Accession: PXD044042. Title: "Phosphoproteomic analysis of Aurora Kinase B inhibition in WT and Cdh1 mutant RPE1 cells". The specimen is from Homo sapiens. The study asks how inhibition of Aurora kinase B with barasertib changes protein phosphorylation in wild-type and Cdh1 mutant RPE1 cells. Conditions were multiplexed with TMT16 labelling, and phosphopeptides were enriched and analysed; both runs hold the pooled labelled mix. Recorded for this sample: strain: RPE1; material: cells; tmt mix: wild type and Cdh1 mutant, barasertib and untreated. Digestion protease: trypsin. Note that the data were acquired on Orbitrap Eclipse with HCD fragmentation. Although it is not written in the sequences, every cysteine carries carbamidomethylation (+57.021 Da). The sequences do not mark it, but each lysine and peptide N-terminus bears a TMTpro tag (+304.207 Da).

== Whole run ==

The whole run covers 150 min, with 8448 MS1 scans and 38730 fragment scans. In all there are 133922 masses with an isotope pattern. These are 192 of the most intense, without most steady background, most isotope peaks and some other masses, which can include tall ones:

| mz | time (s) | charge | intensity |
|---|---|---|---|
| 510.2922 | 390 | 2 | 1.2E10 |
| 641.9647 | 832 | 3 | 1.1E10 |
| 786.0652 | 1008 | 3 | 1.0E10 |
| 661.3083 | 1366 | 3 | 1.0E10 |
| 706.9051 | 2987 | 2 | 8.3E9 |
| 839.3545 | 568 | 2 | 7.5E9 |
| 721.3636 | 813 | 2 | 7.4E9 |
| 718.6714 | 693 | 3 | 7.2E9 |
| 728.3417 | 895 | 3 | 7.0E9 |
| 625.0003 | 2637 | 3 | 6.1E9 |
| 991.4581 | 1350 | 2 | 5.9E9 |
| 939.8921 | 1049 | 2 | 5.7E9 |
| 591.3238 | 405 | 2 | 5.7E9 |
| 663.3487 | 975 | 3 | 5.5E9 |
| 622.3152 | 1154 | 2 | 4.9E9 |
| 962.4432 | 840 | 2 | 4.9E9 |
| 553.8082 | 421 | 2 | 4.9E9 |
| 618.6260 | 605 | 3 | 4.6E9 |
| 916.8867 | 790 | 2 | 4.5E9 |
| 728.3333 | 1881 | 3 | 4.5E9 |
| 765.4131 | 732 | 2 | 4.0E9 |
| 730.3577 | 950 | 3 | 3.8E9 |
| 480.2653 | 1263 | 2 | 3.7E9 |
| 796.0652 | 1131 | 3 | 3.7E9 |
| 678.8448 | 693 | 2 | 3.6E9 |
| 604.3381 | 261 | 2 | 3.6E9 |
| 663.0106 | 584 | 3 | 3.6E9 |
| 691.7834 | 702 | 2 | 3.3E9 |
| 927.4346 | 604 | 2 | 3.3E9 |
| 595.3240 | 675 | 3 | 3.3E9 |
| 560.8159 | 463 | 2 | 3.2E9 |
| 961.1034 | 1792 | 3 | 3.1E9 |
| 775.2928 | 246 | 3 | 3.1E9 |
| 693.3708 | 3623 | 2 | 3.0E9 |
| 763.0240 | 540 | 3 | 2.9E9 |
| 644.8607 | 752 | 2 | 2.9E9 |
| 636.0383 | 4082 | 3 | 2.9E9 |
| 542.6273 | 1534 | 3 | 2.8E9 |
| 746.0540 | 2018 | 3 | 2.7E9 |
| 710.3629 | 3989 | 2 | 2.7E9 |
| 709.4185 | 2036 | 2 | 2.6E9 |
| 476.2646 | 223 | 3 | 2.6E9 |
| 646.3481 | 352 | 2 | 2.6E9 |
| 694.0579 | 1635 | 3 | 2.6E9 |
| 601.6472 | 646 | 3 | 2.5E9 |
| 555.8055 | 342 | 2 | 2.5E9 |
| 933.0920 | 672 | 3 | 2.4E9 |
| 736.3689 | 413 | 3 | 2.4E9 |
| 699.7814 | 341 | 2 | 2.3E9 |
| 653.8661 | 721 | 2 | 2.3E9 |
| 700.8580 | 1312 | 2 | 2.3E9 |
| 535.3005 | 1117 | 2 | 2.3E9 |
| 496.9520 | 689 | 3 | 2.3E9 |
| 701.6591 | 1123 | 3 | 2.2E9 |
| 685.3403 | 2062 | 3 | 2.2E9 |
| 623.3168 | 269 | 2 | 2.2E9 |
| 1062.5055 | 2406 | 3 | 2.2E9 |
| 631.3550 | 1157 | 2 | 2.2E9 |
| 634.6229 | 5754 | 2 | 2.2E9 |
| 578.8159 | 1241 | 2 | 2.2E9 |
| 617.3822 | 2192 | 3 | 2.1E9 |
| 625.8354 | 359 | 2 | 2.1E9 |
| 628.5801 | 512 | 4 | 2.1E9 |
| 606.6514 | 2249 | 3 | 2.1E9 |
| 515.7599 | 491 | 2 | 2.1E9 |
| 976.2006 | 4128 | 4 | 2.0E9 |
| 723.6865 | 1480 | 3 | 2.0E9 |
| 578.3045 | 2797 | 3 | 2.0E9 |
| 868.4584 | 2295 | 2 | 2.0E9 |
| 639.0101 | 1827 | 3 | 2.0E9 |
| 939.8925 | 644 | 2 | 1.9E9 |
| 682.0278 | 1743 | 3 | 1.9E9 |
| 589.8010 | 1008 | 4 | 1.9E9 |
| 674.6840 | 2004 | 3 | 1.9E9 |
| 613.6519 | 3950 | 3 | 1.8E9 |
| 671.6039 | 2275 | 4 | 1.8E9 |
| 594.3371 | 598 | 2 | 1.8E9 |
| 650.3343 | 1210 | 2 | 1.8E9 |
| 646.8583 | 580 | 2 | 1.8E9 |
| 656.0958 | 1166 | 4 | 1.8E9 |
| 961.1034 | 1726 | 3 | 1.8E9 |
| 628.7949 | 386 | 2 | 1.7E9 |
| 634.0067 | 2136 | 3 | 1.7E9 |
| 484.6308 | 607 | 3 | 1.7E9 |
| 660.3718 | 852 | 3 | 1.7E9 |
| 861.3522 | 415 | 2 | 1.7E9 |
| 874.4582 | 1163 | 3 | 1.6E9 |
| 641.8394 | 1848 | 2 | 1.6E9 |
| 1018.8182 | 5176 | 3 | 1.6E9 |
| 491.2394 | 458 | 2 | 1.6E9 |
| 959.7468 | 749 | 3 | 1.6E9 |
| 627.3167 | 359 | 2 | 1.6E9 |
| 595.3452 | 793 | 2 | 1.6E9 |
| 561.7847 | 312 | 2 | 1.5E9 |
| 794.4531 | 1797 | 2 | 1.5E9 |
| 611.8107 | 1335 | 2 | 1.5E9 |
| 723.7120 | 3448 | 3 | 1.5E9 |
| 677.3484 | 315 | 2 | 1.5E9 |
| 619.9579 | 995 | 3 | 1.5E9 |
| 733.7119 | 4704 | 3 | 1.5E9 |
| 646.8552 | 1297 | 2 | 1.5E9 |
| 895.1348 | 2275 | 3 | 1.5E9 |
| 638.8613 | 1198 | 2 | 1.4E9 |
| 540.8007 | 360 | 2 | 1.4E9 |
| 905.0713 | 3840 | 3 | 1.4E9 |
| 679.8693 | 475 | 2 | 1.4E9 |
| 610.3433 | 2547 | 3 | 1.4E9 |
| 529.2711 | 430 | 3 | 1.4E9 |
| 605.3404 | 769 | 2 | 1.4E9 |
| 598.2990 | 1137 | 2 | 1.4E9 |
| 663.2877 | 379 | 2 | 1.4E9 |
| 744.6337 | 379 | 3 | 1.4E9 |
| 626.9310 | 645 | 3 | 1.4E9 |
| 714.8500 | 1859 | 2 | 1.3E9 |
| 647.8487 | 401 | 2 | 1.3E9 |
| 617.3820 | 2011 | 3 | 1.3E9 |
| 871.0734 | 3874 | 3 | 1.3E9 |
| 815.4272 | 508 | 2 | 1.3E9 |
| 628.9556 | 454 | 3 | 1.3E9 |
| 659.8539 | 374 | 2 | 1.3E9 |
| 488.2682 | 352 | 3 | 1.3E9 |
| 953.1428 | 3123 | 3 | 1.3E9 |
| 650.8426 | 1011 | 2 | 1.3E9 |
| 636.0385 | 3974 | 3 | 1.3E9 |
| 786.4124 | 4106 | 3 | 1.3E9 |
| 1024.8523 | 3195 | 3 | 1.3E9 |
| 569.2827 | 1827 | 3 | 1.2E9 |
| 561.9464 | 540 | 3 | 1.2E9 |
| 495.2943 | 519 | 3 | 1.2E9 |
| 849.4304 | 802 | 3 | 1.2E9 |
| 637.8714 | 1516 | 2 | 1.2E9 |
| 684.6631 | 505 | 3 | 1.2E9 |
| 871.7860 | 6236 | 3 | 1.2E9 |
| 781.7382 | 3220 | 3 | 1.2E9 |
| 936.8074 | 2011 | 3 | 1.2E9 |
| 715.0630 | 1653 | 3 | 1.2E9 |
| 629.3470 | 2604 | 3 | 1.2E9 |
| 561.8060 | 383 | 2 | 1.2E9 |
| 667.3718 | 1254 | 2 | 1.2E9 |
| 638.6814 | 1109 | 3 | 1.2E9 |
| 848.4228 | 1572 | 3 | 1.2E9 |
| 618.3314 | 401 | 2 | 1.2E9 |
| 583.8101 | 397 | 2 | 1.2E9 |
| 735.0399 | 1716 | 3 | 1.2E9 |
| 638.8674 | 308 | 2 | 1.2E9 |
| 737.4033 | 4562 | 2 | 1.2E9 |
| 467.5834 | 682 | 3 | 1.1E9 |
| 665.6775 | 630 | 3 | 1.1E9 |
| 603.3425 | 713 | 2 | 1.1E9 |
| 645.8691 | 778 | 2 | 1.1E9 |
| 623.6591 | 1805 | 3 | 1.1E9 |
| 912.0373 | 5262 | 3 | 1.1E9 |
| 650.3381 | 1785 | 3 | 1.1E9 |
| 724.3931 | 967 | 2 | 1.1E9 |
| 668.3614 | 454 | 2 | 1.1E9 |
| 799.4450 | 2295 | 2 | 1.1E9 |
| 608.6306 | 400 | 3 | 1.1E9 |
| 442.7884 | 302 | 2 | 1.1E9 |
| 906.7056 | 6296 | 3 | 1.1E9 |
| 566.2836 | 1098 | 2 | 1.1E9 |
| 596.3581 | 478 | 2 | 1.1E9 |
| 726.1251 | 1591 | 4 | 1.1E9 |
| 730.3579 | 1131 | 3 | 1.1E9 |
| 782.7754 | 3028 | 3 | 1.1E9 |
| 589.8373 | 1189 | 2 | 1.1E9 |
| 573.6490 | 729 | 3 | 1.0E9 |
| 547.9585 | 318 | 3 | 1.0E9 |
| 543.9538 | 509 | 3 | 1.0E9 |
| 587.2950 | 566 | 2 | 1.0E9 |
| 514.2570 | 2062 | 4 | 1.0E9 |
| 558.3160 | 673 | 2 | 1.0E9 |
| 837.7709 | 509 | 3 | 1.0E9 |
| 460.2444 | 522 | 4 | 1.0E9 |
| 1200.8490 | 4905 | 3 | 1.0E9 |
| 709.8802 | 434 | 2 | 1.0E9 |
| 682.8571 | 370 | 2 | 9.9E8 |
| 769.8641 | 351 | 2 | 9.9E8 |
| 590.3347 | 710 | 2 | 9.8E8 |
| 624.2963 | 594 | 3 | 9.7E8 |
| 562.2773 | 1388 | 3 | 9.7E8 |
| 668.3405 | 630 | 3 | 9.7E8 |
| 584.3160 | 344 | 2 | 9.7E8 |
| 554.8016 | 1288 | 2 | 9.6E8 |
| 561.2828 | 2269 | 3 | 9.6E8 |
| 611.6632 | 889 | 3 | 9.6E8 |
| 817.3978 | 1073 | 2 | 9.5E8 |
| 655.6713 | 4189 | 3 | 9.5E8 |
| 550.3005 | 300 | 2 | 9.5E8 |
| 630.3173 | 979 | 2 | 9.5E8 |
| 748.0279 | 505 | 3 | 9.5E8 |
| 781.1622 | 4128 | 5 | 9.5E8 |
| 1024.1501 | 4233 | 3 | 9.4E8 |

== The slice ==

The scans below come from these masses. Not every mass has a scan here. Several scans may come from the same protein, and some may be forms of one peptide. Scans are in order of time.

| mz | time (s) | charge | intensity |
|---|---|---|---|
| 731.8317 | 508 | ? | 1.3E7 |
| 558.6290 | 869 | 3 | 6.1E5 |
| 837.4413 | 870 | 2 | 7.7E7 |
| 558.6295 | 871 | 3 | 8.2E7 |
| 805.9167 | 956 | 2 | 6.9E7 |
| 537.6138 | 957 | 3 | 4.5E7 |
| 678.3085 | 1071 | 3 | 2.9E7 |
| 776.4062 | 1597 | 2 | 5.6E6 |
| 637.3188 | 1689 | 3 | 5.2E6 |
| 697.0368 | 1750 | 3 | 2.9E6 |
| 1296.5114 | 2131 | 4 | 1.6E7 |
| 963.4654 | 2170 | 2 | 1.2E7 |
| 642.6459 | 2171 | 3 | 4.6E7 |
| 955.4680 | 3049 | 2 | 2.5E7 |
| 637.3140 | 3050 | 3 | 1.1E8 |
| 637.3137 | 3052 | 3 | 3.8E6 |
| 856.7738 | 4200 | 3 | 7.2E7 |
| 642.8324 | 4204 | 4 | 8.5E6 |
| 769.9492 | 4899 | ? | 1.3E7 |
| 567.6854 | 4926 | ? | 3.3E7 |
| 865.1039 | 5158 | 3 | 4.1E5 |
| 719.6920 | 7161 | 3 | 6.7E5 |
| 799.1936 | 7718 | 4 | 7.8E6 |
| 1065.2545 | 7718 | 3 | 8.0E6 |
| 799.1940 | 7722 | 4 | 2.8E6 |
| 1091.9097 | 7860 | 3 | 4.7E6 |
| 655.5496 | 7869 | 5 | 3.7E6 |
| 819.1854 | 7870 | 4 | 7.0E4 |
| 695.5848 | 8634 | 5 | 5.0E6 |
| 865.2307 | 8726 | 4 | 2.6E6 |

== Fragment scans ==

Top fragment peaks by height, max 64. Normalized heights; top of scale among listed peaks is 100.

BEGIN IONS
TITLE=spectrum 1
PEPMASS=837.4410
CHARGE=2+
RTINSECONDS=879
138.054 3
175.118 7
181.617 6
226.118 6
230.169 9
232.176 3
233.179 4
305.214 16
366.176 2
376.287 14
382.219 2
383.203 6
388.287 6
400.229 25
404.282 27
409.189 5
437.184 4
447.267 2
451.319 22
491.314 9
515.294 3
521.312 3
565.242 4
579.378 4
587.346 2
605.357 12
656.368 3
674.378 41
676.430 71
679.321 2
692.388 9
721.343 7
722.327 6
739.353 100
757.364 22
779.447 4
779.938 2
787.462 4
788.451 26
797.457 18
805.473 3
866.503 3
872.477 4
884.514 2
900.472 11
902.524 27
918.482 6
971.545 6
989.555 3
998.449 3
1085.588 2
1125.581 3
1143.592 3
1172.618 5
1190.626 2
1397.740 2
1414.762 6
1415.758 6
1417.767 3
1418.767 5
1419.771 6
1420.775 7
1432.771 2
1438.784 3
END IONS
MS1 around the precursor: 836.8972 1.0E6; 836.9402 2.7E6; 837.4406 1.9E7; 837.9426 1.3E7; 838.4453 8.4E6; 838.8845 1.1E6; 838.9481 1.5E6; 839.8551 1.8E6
Ions assigned: 451.319 y1 +K, 579.378 y2 +Q, 676.430 y3 +P, 805.473 y4 +E, 902.524 y5 +P, 404.282 b1 +V, 491.314 b2 +S, 605.357 b3 +N, 998.449 b6 +S[Phospho]PE, 787.462 y4-18, 884.514 y5-18, 971.545 y6-98, 1085.588 y7-98, 1172.618 y8-98, 587.346 b3-18, 674.378 b4-98, 900.472 b6-98, 1125.581 b8-98, 376.287 a1, 788.451 p-98^2+, 226.118 internal-PQ, 305.214 tag ion
Ranking:
- VSNS[Phospho]PEPQK, 99%
Protein: C-Jun-amino-terminal kinase-interacting protein 4 (SPAG9, O60271)

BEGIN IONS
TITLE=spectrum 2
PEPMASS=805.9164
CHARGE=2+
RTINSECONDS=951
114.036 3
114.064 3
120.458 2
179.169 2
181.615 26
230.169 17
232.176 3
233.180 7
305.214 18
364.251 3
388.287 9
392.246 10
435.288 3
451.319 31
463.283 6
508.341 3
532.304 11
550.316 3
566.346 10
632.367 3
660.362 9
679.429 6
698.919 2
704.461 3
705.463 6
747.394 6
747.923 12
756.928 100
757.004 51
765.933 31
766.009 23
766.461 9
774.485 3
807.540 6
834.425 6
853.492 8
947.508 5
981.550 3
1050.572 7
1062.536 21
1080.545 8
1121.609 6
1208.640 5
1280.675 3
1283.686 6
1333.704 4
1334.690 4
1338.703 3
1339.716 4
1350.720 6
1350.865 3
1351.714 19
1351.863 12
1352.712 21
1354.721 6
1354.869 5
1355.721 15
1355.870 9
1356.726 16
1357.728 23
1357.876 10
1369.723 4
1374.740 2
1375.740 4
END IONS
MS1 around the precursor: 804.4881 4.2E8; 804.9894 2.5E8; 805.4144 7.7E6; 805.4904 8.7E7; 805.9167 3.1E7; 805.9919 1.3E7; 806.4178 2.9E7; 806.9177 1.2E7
Ions assigned: 451.319 y1 +K, 566.346 y2 +D, 679.429 y3 +L, 766.461 y4 +S, 853.492 y5 +S, 981.550 y6 +Q, 392.246 b1 +S, 463.283 b2 +A, 1050.572 y7-98, 1121.609 y8-98, 532.304 b3-98, 660.362 b4-98, 747.394 b5-98, 834.425 b6-98, 947.508 b7-98, 1062.536 b8-98, 364.251 a1, 435.288 a2, 756.928 p-98^2+, 305.214 tag ion
Ranking:
- SAS[Phospho]QSSLDK, 95%
Protein: C-Jun-amino-terminal kinase-interacting protein 4 (SPAG9, O60271)

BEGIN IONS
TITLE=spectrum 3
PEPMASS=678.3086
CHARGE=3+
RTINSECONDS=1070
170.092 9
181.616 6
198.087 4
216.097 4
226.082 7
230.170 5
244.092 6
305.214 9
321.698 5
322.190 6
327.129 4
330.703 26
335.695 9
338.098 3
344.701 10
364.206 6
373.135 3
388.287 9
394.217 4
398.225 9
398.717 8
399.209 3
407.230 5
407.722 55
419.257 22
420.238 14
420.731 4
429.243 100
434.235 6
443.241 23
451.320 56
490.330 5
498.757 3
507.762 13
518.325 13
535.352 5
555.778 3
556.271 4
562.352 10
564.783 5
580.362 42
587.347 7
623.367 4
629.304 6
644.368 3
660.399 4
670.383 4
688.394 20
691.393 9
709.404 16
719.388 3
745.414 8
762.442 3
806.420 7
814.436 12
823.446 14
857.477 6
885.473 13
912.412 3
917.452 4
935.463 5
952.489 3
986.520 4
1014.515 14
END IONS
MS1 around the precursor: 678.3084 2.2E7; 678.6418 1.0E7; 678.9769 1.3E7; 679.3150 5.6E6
Ions assigned: 451.320 y1 +K, 580.362 y2 +E, 709.404 y3 +E, 823.446 y4 +N, 952.489 y5 +E, 419.257 b1 +N, 518.325 b2 +V, 562.352 y2-18, 691.393 y3-18, 806.420 y4-17, 935.463 y5-17, 587.347 b3-98, 688.394 b4-98, 745.414 b5-98, 912.412 b6-98, 490.330 a2, 373.135 internal-ENE, 305.214 tag ion
Ranking:
- NVS[Phospho]TGS[Phospho]AENEEK, 85%
- NVST[Phospho]GS[Phospho]AENEEK, 15%
Protein: C-Jun-amino-terminal kinase-interacting protein 4 (SPAG9, O60271)

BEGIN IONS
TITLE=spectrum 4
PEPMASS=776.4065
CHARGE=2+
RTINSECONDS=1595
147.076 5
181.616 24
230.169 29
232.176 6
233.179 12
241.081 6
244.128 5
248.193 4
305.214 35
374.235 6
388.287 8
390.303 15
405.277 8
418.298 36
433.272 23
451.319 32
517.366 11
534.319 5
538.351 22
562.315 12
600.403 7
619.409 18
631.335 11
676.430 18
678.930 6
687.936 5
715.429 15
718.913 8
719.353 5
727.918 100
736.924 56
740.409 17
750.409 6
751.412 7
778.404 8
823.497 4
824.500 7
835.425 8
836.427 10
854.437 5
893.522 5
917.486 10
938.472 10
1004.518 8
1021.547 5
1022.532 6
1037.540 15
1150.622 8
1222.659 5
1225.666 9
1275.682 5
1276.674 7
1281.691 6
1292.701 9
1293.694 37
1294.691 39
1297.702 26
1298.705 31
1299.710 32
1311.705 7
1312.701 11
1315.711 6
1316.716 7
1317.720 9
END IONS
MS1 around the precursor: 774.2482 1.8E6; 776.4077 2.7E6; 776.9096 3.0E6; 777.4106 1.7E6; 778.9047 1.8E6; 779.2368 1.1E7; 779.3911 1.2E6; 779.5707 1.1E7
Ions assigned: 451.319 y1 +K, 619.409 y3 +PA, 676.430 y4 +G, 823.497 y5 +F, 433.272 b1 +Q, 562.315 b2 +E, 631.335 b3-98, 778.404 b4-98, 835.425 b5-98, 405.277 a1, 534.319 a2, 305.214 tag ion
Ranking:
- QES[Phospho]FGPAK, 99%
Protein: Cdc42 effector protein 3 (CDC42EP3, Q9UKI2)

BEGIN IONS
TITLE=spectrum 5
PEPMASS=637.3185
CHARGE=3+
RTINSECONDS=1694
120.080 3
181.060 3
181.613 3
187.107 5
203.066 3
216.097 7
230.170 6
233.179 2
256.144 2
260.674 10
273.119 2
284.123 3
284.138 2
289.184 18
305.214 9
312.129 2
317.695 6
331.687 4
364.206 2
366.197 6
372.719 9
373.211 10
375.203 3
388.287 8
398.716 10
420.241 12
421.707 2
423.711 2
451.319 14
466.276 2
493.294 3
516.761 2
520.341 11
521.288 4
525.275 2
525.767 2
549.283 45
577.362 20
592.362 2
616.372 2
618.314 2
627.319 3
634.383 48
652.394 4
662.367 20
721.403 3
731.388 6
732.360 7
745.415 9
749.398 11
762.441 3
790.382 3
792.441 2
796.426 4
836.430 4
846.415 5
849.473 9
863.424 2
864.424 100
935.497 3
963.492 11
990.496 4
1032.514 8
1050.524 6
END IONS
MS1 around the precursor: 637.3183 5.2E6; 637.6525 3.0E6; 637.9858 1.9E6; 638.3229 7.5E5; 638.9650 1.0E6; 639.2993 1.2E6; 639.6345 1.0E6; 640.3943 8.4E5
Ions assigned: 451.319 y1 +K, 618.314 y2 +S[Phospho], 732.360 y4 +GG, 420.241 b1 +D, 549.283 b2 +E, 662.367 b3 +L, 749.398 b4 +S, 864.424 b5 +D, 963.492 b6 +V, 1050.524 b7 +S, 520.341 y2-98, 260.674 y2-98^2+, 577.362 y3-98, 289.184 y3-98^2+, 317.695 y4-98^2+, 762.441 y5-98, 421.707 y5-18^2+, 849.473 y6-98, 731.388 b4-18, 846.415 b5-18, 1032.514 b7-18, 521.288 a2, 721.403 a4, 836.430 a5, 935.497 a6, 187.107 internal-VS, 203.066 internal-SD, 216.097 internal-SQ, 273.119 internal-SQG, 305.214 tag ion
Ranking:
- DELSDVSQGGS[Phospho]K, 99%
Protein: C-Jun-amino-terminal kinase-interacting protein 4 (SPAG9, O60271)

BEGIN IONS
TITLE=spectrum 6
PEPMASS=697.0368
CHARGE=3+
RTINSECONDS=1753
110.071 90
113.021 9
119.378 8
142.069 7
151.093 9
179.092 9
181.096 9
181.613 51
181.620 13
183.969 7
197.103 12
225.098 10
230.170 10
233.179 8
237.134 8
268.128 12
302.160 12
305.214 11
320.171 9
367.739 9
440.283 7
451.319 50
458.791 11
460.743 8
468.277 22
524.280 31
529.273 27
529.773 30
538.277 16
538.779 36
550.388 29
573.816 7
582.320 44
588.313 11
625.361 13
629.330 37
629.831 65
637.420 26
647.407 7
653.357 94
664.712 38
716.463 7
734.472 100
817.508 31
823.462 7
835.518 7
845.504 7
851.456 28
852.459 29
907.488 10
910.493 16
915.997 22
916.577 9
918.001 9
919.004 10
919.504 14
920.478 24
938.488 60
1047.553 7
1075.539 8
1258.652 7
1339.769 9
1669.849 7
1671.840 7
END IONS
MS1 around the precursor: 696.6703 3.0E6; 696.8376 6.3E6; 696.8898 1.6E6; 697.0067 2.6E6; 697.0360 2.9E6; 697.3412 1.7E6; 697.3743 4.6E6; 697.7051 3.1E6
Ions assigned: 451.319 y1 +K, 550.388 y2 +V, 637.420 y3 +S, 734.472 y4 +P, 367.739 y4^2+, 468.277 b1 +Y, 582.320 b2 +N, 653.357 b3 +A, 851.456 b5 +PT, 938.488 b6 +S, 1075.539 b7 +H, 538.277 b7^2+, 716.463 y4-18, 817.508 y5-98, 916.577 y6-98, 458.791 y6-98^2+, 920.478 b6-18, 529.273 b7-18^2+, 629.330 b9-98^2+, 440.283 a1, 625.361 a3, 823.462 a5, 910.493 a6, 1047.553 a7, 197.103 internal-SH-28, 225.098 internal-SH, 237.134 internal-HV, 110.071 H immonium, 305.214 tag ion, 529.773 b7-18^2+ M+1, 852.459 b5 M+1
Ranking:
- YNAPTSHVT[Phospho]PSVK, 99%
Protein: C-Jun-amino-terminal kinase-interacting protein 4 (SPAG9, O60271)

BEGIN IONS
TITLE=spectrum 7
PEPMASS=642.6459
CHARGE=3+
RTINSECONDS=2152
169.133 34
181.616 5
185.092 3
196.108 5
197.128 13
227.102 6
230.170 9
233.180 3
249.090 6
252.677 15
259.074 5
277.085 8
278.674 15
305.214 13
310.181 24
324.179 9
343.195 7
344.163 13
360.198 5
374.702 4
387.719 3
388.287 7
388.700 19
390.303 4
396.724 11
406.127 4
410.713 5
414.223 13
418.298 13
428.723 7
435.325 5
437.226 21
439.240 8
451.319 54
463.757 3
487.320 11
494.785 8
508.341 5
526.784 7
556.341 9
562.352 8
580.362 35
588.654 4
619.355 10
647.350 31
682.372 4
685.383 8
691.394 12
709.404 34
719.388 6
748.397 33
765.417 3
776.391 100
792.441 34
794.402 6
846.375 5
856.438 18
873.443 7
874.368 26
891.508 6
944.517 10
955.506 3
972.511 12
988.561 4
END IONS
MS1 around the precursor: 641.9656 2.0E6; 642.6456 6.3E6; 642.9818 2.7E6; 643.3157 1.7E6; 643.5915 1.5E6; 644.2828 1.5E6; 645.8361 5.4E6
Ions assigned: 451.319 y1 +K, 580.362 y2 +E, 709.404 y3 +E, 856.438 y4 +M[Oxidation], 428.723 y4^2+, 955.506 y5 +V, 526.784 y6^2+ +P, 418.298 b1 +L, 874.368 b4 +S[Phospho]CE, 562.352 y2-18, 691.394 y3-18, 792.441 y4-64, 396.724 y4-64^2+, 891.508 y5-64, 988.561 y6-64, 494.785 y6-64^2+, 487.320 b2-98, 647.350 b3-98, 776.391 b4-98, 873.443 b5-98, 972.511 b6-98, 390.303 a1, 846.375 a4, 169.133 internal-PV-28, 197.128 internal-PV, 227.102 internal-EP, 249.090 internal-M[Oxidation]E-28, 259.074 internal-M[Oxidation]E-18, 277.085 internal-M[Oxidation]E, 344.163 internal-PVM[Oxidation], 406.127 internal-M[Oxidation]EE, 305.214 tag ion
Ranking:
- LS[Phospho]CEPVM[Oxidation]EEK, 99%
Protein: Cdc42 effector protein 3 (CDC42EP3, Q9UKI2)

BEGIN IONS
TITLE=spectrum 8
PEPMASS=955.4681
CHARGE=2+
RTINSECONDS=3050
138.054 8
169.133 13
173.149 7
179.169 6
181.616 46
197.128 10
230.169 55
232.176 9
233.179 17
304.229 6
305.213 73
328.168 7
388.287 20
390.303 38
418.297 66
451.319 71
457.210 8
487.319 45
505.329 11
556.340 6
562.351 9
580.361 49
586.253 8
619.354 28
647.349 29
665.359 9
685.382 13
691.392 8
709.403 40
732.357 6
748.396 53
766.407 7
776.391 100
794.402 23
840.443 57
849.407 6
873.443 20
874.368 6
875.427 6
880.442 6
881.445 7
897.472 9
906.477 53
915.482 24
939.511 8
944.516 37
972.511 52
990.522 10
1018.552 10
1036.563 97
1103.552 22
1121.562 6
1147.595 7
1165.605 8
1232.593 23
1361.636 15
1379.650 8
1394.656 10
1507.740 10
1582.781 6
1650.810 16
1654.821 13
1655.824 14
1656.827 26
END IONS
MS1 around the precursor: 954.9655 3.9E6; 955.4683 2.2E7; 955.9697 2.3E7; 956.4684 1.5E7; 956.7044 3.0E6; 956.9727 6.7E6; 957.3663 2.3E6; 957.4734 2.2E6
Against scan 7, the neutral mass is about 15.99 Da lighter. The peaks in common include scan 7's b1, b4, y1, y2 and y3. Moved by the same mass: scan 7's y4 to 840.443, y5 to 939.511.
Ions assigned: 451.319 y1 +K, 580.361 y2 +E, 709.403 y3 +E, 840.443 y4 +M, 939.511 y5 +V, 1036.563 y6 +P, 1165.605 y7 +E, 418.297 b1 +L, 874.368 b4 +S[Phospho]CE, 562.351 y2-18, 691.392 y3-18, 1018.552 y6-18, 1147.595 y7-18, 1394.656 y9-98, 487.319 b2-98, 647.349 b3-98, 776.391 b4-98, 873.443 b5-98, 972.511 b6-98, 1103.552 b7-98, 1232.593 b8-98, 1361.636 b9-98, 390.303 a1, 906.477 p-98^2+, 169.133 internal-PV-28, 197.128 internal-PV, 328.168 internal-PVM, 457.210 internal-EPVM, 586.253 internal-PVMEE, 305.213 tag ion
Ranking:
- LS[Phospho]CEPVMEEK, 99%
Protein: Cdc42 effector protein 3 (CDC42EP3, Q9UKI2)

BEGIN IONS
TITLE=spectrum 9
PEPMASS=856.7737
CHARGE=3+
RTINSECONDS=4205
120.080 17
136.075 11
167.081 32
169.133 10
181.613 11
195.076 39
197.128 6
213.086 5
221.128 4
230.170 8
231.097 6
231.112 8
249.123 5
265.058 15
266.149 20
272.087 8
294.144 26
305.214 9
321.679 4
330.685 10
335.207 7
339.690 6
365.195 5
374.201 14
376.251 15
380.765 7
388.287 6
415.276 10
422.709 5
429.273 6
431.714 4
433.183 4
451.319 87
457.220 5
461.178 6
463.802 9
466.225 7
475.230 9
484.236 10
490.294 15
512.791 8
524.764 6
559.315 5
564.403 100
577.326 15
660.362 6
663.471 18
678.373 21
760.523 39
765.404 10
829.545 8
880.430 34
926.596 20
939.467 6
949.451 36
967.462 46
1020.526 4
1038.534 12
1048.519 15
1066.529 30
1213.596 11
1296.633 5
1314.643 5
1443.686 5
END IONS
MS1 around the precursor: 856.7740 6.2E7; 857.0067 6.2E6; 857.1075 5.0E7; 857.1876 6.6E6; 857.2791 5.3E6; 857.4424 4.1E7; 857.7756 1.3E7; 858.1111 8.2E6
Ions assigned: 451.319 y1 +K, 564.403 y2 +L, 663.471 y3 +V, 760.523 y4 +P, 380.765 y4^2+, 512.791 y6^2+ +PS[Phospho], 376.251 b1 +A, 490.294 b2 +N, 577.326 b3 +S, 678.373 b4 +T, 765.404 b5 +S, 880.430 b6 +D, 967.462 b7 +S, 1066.529 b8 +V, 1213.596 b9 +F, 1314.643 b10 +T, 1443.686 b11 +E, 829.545 y5-98, 415.276 y5-98^2+, 926.596 y6-98, 463.802 y6-98^2+, 559.315 b3-18, 660.362 b4-18, 949.451 b7-18, 1048.519 b8-18, 1296.633 b10-18, 939.467 a7, 1038.534 a8, 169.133 internal-PV-28, 197.128 internal-PV, 213.086 internal-TE-18, 221.128 internal-FT-28, 231.097 internal-TE, 231.112 internal-FT-18, 249.123 internal-FT, 265.058 internal-PS[Phospho], 461.178 internal-PS[Phospho]PV, 120.080 F immonium, 305.214 tag ion
Ranking:
- ANSTSDSVFTETPS[Phospho]PVLK, 99%
Protein: Cdc42 effector protein 3 (CDC42EP3, Q9UKI2)

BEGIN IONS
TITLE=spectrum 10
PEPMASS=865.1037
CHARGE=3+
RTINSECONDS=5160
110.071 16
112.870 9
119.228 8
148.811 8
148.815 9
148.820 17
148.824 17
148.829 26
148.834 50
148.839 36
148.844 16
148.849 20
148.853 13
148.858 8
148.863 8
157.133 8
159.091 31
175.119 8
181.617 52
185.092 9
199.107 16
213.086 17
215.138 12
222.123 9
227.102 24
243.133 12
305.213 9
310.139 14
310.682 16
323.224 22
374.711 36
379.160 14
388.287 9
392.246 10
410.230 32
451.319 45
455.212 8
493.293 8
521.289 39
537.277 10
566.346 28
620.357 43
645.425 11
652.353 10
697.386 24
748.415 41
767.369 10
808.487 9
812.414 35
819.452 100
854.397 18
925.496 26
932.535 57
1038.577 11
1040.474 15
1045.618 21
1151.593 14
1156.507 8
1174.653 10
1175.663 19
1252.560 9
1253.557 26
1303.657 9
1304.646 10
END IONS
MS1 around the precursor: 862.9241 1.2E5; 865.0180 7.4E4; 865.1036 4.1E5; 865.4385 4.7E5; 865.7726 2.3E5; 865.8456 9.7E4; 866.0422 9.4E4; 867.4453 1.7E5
Ions assigned: 451.319 y1 +K, 566.346 y2 +D, 697.386 y3 +M, 812.414 y4 +D, 925.496 y5 +L, 1151.593 y7 +PE, 392.246 b1 +S, 521.289 b2 +E, 620.357 b3 +V, 748.415 b4 +Q, 819.452 b5 +A, 932.535 b6 +I, 1045.618 b7 +I, 1174.653 b8 +E, 493.293 a2, 455.212 internal-PELD, 305.213 tag ion
Ranking:
- SEVQAIIEST[Phospho]PELDMDK, 70%
- SEVQAIIES[Phospho]TPELDMDK, 30%
Protein: C-Jun-amino-terminal kinase-interacting protein 4 (SPAG9, O60271)

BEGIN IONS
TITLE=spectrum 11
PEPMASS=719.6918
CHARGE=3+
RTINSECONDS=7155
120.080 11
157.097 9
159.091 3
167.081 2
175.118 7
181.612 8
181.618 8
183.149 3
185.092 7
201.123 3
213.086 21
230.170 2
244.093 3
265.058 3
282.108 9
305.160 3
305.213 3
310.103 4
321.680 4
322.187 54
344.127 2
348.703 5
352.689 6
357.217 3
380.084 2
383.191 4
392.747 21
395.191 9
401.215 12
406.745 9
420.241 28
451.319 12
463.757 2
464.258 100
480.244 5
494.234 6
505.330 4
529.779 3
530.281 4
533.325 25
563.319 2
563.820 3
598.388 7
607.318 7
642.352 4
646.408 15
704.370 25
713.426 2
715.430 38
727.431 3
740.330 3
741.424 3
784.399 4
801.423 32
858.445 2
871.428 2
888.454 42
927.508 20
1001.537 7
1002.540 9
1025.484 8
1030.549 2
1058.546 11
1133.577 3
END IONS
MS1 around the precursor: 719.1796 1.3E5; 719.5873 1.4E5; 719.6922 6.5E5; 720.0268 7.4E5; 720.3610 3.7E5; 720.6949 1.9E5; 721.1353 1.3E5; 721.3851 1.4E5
Ions assigned: 175.118 y1 +R, 322.187 y2 +F, 494.234 y4 +GD, 607.318 y5 +L, 704.370 y6 +P, 352.689 y6^2+, 801.423 y7 +P, 401.215 y7^2+, 888.454 y8 +S, 1001.537 y9 +I, 420.241 b1 +D, 533.325 b2 +I, 646.408 b3 +L, 1025.484 b6 +S[Phospho]PD, 305.160 y2-17, 784.399 y7-17, 871.428 y8-17, 715.430 b4-98, 927.508 b6-98, 1058.546 b7-98, 505.330 a2, 157.097 internal-SP-28, 167.081 internal-SP-18, 185.092 internal-SP, 201.123 internal-IS, 213.086 internal-PD, 265.058 internal-S[Phospho]P, 344.127 internal-PDM, 380.084 internal-S[Phospho]PD, 383.191 internal-PLGD, 480.244 internal-PPLGD, 120.080 F immonium, 305.213 tag ion
Ranking:
- DILS[Phospho]PDMISPPLGDFR, 99%
Protein: Cdc42 effector protein 3 (CDC42EP3, Q9UKI2)

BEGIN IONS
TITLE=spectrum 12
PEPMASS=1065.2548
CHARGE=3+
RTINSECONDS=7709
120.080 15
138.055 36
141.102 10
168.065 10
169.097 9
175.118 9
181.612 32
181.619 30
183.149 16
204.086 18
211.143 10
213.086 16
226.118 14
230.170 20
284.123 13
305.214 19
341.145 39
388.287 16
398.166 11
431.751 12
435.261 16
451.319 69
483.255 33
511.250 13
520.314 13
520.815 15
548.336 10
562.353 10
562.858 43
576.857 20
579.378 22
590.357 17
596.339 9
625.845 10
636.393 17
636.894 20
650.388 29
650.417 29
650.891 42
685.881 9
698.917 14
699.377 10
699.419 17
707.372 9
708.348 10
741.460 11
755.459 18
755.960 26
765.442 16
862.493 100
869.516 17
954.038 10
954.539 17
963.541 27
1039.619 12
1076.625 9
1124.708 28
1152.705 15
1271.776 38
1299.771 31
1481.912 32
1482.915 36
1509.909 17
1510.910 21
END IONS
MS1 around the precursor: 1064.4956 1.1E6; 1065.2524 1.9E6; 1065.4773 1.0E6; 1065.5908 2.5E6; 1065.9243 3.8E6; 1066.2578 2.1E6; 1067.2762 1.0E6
Ions assigned: 451.319 y1 +K, 579.378 y2 +Q, 650.417 y3 +A, 765.442 y4 +D, 862.493 y5 +P, 431.751 y5^2+, 963.541 y6 +T, 1076.625 y7 +L, 590.357 b2 +ER, 625.845 b8^2+, 699.377 b9^2+ +F, 869.516 b5-98, 435.261 b5-98^2+, 1039.619 b7-98, 520.314 b7-98^2+, 1152.705 b8-98, 576.857 b8-98^2+, 1299.771 b9-98, 650.388 b9-98^2+, 698.917 b10-98^2+, 1509.909 b11-98, 755.459 b11-98^2+, 954.038 b16-98^2+, 141.102 internal-PA-28, 169.097 internal-PA, 183.149 internal-PI-28, 211.143 internal-PI, 213.086 internal-PD, 226.118 internal-PAG, 284.123 internal-PDA, 341.145 internal-PAGD, 398.166 internal-PAGDG, 511.250 internal-PAGDGL, 120.080 F immonium, 305.214 tag ion, 520.815 b7-98^2+ M+1, 650.891 b9-98^2+ M+1, 699.419 b10-98^2+ M+1, 755.960 b11-98^2+ M+1, 954.539 b16-98^2+ M+1, 1510.910 b11-98 M+1
Ranking:
- ERPIS[Phospho]LGIFPLPAGDGLLTPDAQK, 99%
Protein: C-Jun-amino-terminal kinase-interacting protein 4 (SPAG9, O60271)

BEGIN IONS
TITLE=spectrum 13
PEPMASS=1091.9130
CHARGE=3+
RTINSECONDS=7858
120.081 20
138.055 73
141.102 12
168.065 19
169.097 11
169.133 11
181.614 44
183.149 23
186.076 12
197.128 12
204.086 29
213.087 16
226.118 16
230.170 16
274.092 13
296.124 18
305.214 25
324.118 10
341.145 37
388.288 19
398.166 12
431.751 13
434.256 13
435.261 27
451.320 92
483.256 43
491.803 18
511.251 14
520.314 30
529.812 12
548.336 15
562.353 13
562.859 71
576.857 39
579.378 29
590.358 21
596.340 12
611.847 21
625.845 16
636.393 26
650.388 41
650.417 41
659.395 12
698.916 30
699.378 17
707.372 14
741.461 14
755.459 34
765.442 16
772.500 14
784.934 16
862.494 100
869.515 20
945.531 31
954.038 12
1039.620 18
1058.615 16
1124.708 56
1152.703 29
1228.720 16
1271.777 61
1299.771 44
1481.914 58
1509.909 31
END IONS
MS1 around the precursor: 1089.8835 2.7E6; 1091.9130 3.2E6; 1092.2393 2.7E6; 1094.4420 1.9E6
Compared with scan 12, the neutral mass is about 79.97 Da heavier. Recurring here: that scan's b8^2+, b9^2+, y1, y2, y3, y4, y5 and y5^2+.
Ions assigned: 451.320 y1 +K, 579.378 y2 +Q, 650.417 y3 +A, 765.442 y4 +D, 862.494 y5 +P, 431.751 y5^2+, 434.256 b1 +E, 590.358 b2 +R, 625.845 b8^2+, 699.378 b9^2+ +F, 945.531 y6-98, 1058.615 y7-98, 529.812 y7-98^2+, 1228.720 y9-98, 784.934 y13-98^2+, 869.515 b5-98, 435.261 b5-98^2+, 491.803 b6-98^2+, 1039.620 b7-98, 520.314 b7-98^2+, 1152.703 b8-98, 576.857 b8-98^2+, 1299.771 b9-98, 650.388 b9-98^2+, 698.916 b10-98^2+, 1509.909 b11-98, 755.459 b11-98^2+, 954.038 b16-98^2+, 141.102 internal-PA-28, 169.097 internal-PA, 213.087 internal-PD, 226.118 internal-PAG, 341.145 internal-PAGD, 398.166 internal-PAGDG, 511.251 internal-PAGDGL, 120.081 F immonium, 305.214 tag ion
Ranking:
- ERPIS[Phospho]LGIFPLPAGDGLLT[Phospho]PDAQK, 99%
Protein: C-Jun-amino-terminal kinase-interacting protein 4 (SPAG9, O60271)

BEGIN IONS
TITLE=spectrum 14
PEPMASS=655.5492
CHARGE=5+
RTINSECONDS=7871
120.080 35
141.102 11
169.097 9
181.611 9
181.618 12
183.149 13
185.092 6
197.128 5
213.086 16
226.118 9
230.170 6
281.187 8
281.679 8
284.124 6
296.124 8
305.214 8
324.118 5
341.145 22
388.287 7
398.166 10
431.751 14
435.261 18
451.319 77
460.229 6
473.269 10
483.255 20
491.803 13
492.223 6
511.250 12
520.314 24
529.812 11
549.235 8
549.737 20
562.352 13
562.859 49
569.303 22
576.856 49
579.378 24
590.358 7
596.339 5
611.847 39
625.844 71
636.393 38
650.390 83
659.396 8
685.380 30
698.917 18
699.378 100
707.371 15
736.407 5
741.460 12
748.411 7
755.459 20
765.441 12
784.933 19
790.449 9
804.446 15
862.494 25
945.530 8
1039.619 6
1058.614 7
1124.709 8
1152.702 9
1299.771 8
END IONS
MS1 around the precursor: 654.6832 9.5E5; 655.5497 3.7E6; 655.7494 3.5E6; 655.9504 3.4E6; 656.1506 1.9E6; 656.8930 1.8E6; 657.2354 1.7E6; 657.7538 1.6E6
Same neutral mass as scan 13, in a different charge state and at about the same time. Shared peaks include that scan's b2, b8^2+, b9^2+, y1, y2, y4, y5 and y5^2+.
Ions assigned: 451.319 y1 +K, 579.378 y2 +Q, 765.441 y4 +DA, 862.494 y5 +P, 431.751 y5^2+, 590.358 b2 +ER, 569.303 b7^2+, 625.844 b8^2+ +I, 699.378 b9^2+ +F, 804.446 b11^2+ +PL, 281.679 y2-17^2+, 748.411 y4-17, 945.530 y6-98, 473.269 y6-98^2+, 1058.614 y7-98, 529.812 y7-98^2+, 736.407 y12-98^2+, 784.933 y13-98^2+, 435.261 b5-98^2+, 491.803 b6-98^2+, 1039.619 b7-98, 520.314 b7-98^2+, 1152.702 b8-98, 576.856 b8-98^2+, 1299.771 b9-98, 650.390 b9-98^2+, 698.917 b10-98^2+, 755.459 b11-98^2+, 141.102 internal-PA-28, 169.097 internal-PA, 185.092 internal-PD-28, 213.086 internal-PD, 226.118 internal-PAG, 284.124 internal-PDA, 341.145 internal-PAGD, 398.166 internal-PAGDG, 511.250 internal-PAGDGL, 120.080 F immonium, 305.214 tag ion
Ranking:
- ERPIS[Phospho]LGIFPLPAGDGLLT[Phospho]PDAQK, 99%
Protein: C-Jun-amino-terminal kinase-interacting protein 4 (SPAG9, O60271)

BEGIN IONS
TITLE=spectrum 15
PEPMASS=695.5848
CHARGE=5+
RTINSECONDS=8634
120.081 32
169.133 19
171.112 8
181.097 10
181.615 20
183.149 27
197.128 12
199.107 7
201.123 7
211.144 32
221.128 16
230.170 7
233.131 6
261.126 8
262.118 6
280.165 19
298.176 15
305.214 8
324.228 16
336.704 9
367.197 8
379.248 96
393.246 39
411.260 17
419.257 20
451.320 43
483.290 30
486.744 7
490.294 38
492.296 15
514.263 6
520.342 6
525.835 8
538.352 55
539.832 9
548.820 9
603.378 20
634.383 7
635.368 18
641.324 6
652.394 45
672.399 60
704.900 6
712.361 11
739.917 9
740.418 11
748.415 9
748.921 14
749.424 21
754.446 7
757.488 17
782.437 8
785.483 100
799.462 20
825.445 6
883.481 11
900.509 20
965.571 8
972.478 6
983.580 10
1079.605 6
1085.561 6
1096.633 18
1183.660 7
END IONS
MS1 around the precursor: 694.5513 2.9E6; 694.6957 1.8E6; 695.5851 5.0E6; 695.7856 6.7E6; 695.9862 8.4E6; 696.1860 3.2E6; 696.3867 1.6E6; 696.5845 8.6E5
Ions assigned: 451.320 y1 +K, 538.352 y2 +S, 652.394 y3 +N, 799.462 y4 +F, 900.509 y5 +T, 1096.633 y7 +PV, 548.820 y7^2+, 1183.660 y8 +S, 419.257 b1 +N, 490.294 b2 +A, 603.378 b3 +I, 520.342 y2-18, 634.383 y3-18, 635.368 y3-17, 782.437 y4-17, 883.481 y5-17, 1079.605 y7-17, 672.399 b4-98, 785.483 b5-98, 983.580 b7-98, 169.133 internal-PV-28, 171.112 internal-IG, 181.097 internal-PT-18, 183.149 internal-LP-28, 197.128 internal-PV, 199.107 internal-PT, 201.123 internal-LS, 211.144 internal-LP, 233.131 internal-LM[Oxidation]-28, 261.126 internal-LM[Oxidation], 262.118 internal-FN, 280.165 internal-LSP-18, 298.176 internal-LSP, 324.228 internal-LPL, 411.260 internal-PLLS, 120.081 F immonium, 305.214 tag ion
Ranking:
- NAIS[Phospho]LPTIGGSQALM[Oxidation]LPLLSPVTFNSK, 99%
Protein: Cdc42 effector protein 3 (CDC42EP3, Q9UKI2)

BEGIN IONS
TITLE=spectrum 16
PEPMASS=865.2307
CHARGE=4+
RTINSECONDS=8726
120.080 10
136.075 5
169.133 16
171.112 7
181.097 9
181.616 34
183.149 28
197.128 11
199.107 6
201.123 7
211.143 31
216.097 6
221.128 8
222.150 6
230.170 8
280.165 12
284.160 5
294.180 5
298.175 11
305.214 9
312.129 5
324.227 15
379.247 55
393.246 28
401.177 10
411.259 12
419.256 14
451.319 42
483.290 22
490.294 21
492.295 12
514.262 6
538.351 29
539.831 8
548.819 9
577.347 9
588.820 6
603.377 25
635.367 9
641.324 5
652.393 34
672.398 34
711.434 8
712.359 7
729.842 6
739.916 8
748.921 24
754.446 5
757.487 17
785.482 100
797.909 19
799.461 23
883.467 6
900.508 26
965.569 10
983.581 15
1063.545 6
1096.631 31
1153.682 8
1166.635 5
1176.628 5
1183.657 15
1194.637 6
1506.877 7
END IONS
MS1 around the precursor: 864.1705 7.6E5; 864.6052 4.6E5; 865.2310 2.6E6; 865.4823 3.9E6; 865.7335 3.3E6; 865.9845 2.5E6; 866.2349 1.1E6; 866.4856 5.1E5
Compared with scan 15, the neutral mass is about 15.99 Da lighter. The peaks in common include scan 15's y1, y2, y3, y4, y5, y7, y7^2+ and y8.
Ions assigned: 451.319 y1 +K, 538.351 y2 +S, 652.393 y3 +N, 799.461 y4 +F, 900.508 y5 +T, 1096.631 y7 +PV, 548.819 y7^2+, 1183.657 y8 +S, 1506.877 y11 +PLL, 419.256 b1 +N, 490.294 b2 +A, 603.377 b3 +I, 883.467 b5 +S[Phospho]L, 1194.637 b8 +PTI, 635.367 y3-17, 1166.635 y8-17, 672.398 b4-98, 785.482 b5-98, 983.581 b7-98, 1063.545 b7-18, 1176.628 b8-18, 1153.682 b9-98, 169.133 internal-PV-28, 171.112 internal-IG, 181.097 internal-PT-18, 183.149 internal-LP-28, 197.128 internal-PV, 199.107 internal-PT, 201.123 internal-LS, 211.143 internal-LP, 216.097 internal-SQ, 280.165 internal-LSP-18, 284.160 internal-SPV, 298.175 internal-LSP, 324.227 internal-LPL, 411.259 internal-PLLS, 120.080 F immonium, 305.214 tag ion
Ranking:
- NAIS[Phospho]LPTIGGSQALMLPLLSPVTFNSK, 99%
Protein: Cdc42 effector protein 3 (CDC42EP3, Q9UKI2)

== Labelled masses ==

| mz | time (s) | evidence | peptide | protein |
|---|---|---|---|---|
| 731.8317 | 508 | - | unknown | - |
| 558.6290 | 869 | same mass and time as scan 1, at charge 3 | VSNS[Phospho]PEPQK | SPAG9 |
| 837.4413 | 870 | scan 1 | VSNS[Phospho]PEPQK | SPAG9 |
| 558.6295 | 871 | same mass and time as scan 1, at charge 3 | VSNS[Phospho]PEPQK | SPAG9 |
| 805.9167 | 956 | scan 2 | SAS[Phospho]QSSLDK | SPAG9 |
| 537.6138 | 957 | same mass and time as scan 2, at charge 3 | SAS[Phospho]QSSLDK | SPAG9 |
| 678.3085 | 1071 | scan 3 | NVS[Phospho]TGS[Phospho]AENEEK (site uncertain) | SPAG9 |
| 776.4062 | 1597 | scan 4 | QES[Phospho]FGPAK | CDC42EP3 |
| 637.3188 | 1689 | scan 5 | DELSDVSQGGS[Phospho]K | SPAG9 |
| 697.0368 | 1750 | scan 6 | YNAPTSHVT[Phospho]PSVK | SPAG9 |
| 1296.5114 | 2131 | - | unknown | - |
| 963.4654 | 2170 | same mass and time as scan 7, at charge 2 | LS[Phospho]CEPVM[Oxidation]EEK | CDC42EP3 |
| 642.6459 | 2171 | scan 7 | LS[Phospho]CEPVM[Oxidation]EEK | CDC42EP3 |
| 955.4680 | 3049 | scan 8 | LS[Phospho]CEPVMEEK | CDC42EP3 |
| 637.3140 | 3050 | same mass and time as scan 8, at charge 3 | LS[Phospho]CEPVMEEK | CDC42EP3 |
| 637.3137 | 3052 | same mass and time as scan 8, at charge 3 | LS[Phospho]CEPVMEEK | CDC42EP3 |
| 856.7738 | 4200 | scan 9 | ANSTSDSVFTETPS[Phospho]PVLK | CDC42EP3 |
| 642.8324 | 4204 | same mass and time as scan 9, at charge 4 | ANSTSDSVFTETPS[Phospho]PVLK | CDC42EP3 |
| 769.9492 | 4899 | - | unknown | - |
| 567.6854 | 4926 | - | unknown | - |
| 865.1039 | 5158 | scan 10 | SEVQAIIEST[Phospho]PELDMDK (site uncertain) | SPAG9 |
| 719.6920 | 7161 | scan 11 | DILS[Phospho]PDMISPPLGDFR | CDC42EP3 |
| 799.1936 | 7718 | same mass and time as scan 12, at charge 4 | ERPIS[Phospho]LGIFPLPAGDGLLTPDAQK | SPAG9 |
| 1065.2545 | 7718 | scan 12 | ERPIS[Phospho]LGIFPLPAGDGLLTPDAQK | SPAG9 |
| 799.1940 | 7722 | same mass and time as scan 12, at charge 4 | ERPIS[Phospho]LGIFPLPAGDGLLTPDAQK | SPAG9 |
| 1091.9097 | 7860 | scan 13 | ERPIS[Phospho]LGIFPLPAGDGLLT[Phospho]PDAQK | SPAG9 |
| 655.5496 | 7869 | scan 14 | ERPIS[Phospho]LGIFPLPAGDGLLT[Phospho]PDAQK | SPAG9 |
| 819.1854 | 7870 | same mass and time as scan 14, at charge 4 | ERPIS[Phospho]LGIFPLPAGDGLLT[Phospho]PDAQK | SPAG9 |
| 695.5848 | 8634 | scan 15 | NAIS[Phospho]LPTIGGSQALM[Oxidation]LPLLSPVTFNSK | CDC42EP3 |
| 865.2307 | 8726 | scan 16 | NAIS[Phospho]LPTIGGSQALMLPLLSPVTFNSK | CDC42EP3 |

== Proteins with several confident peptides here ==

- Scans 1, 2, 3, 5, 6, 10, 12, 13 and 14: 7 peptides of C-Jun-amino-terminal kinase-interacting protein 4 (SPAG9, O60271). These scans cover residues 199-222, 248-256, 262-273, 327-355, 578-590 and 728-736 of its 1321 residues.
- Scans 4, 7, 8, 9, 11, 15 and 16: 5 peptides of Cdc42 effector protein 3 (CDC42EP3, Q9UKI2). These scans cover residues 24-39, 87-139 and 143-152 of its 254 residues.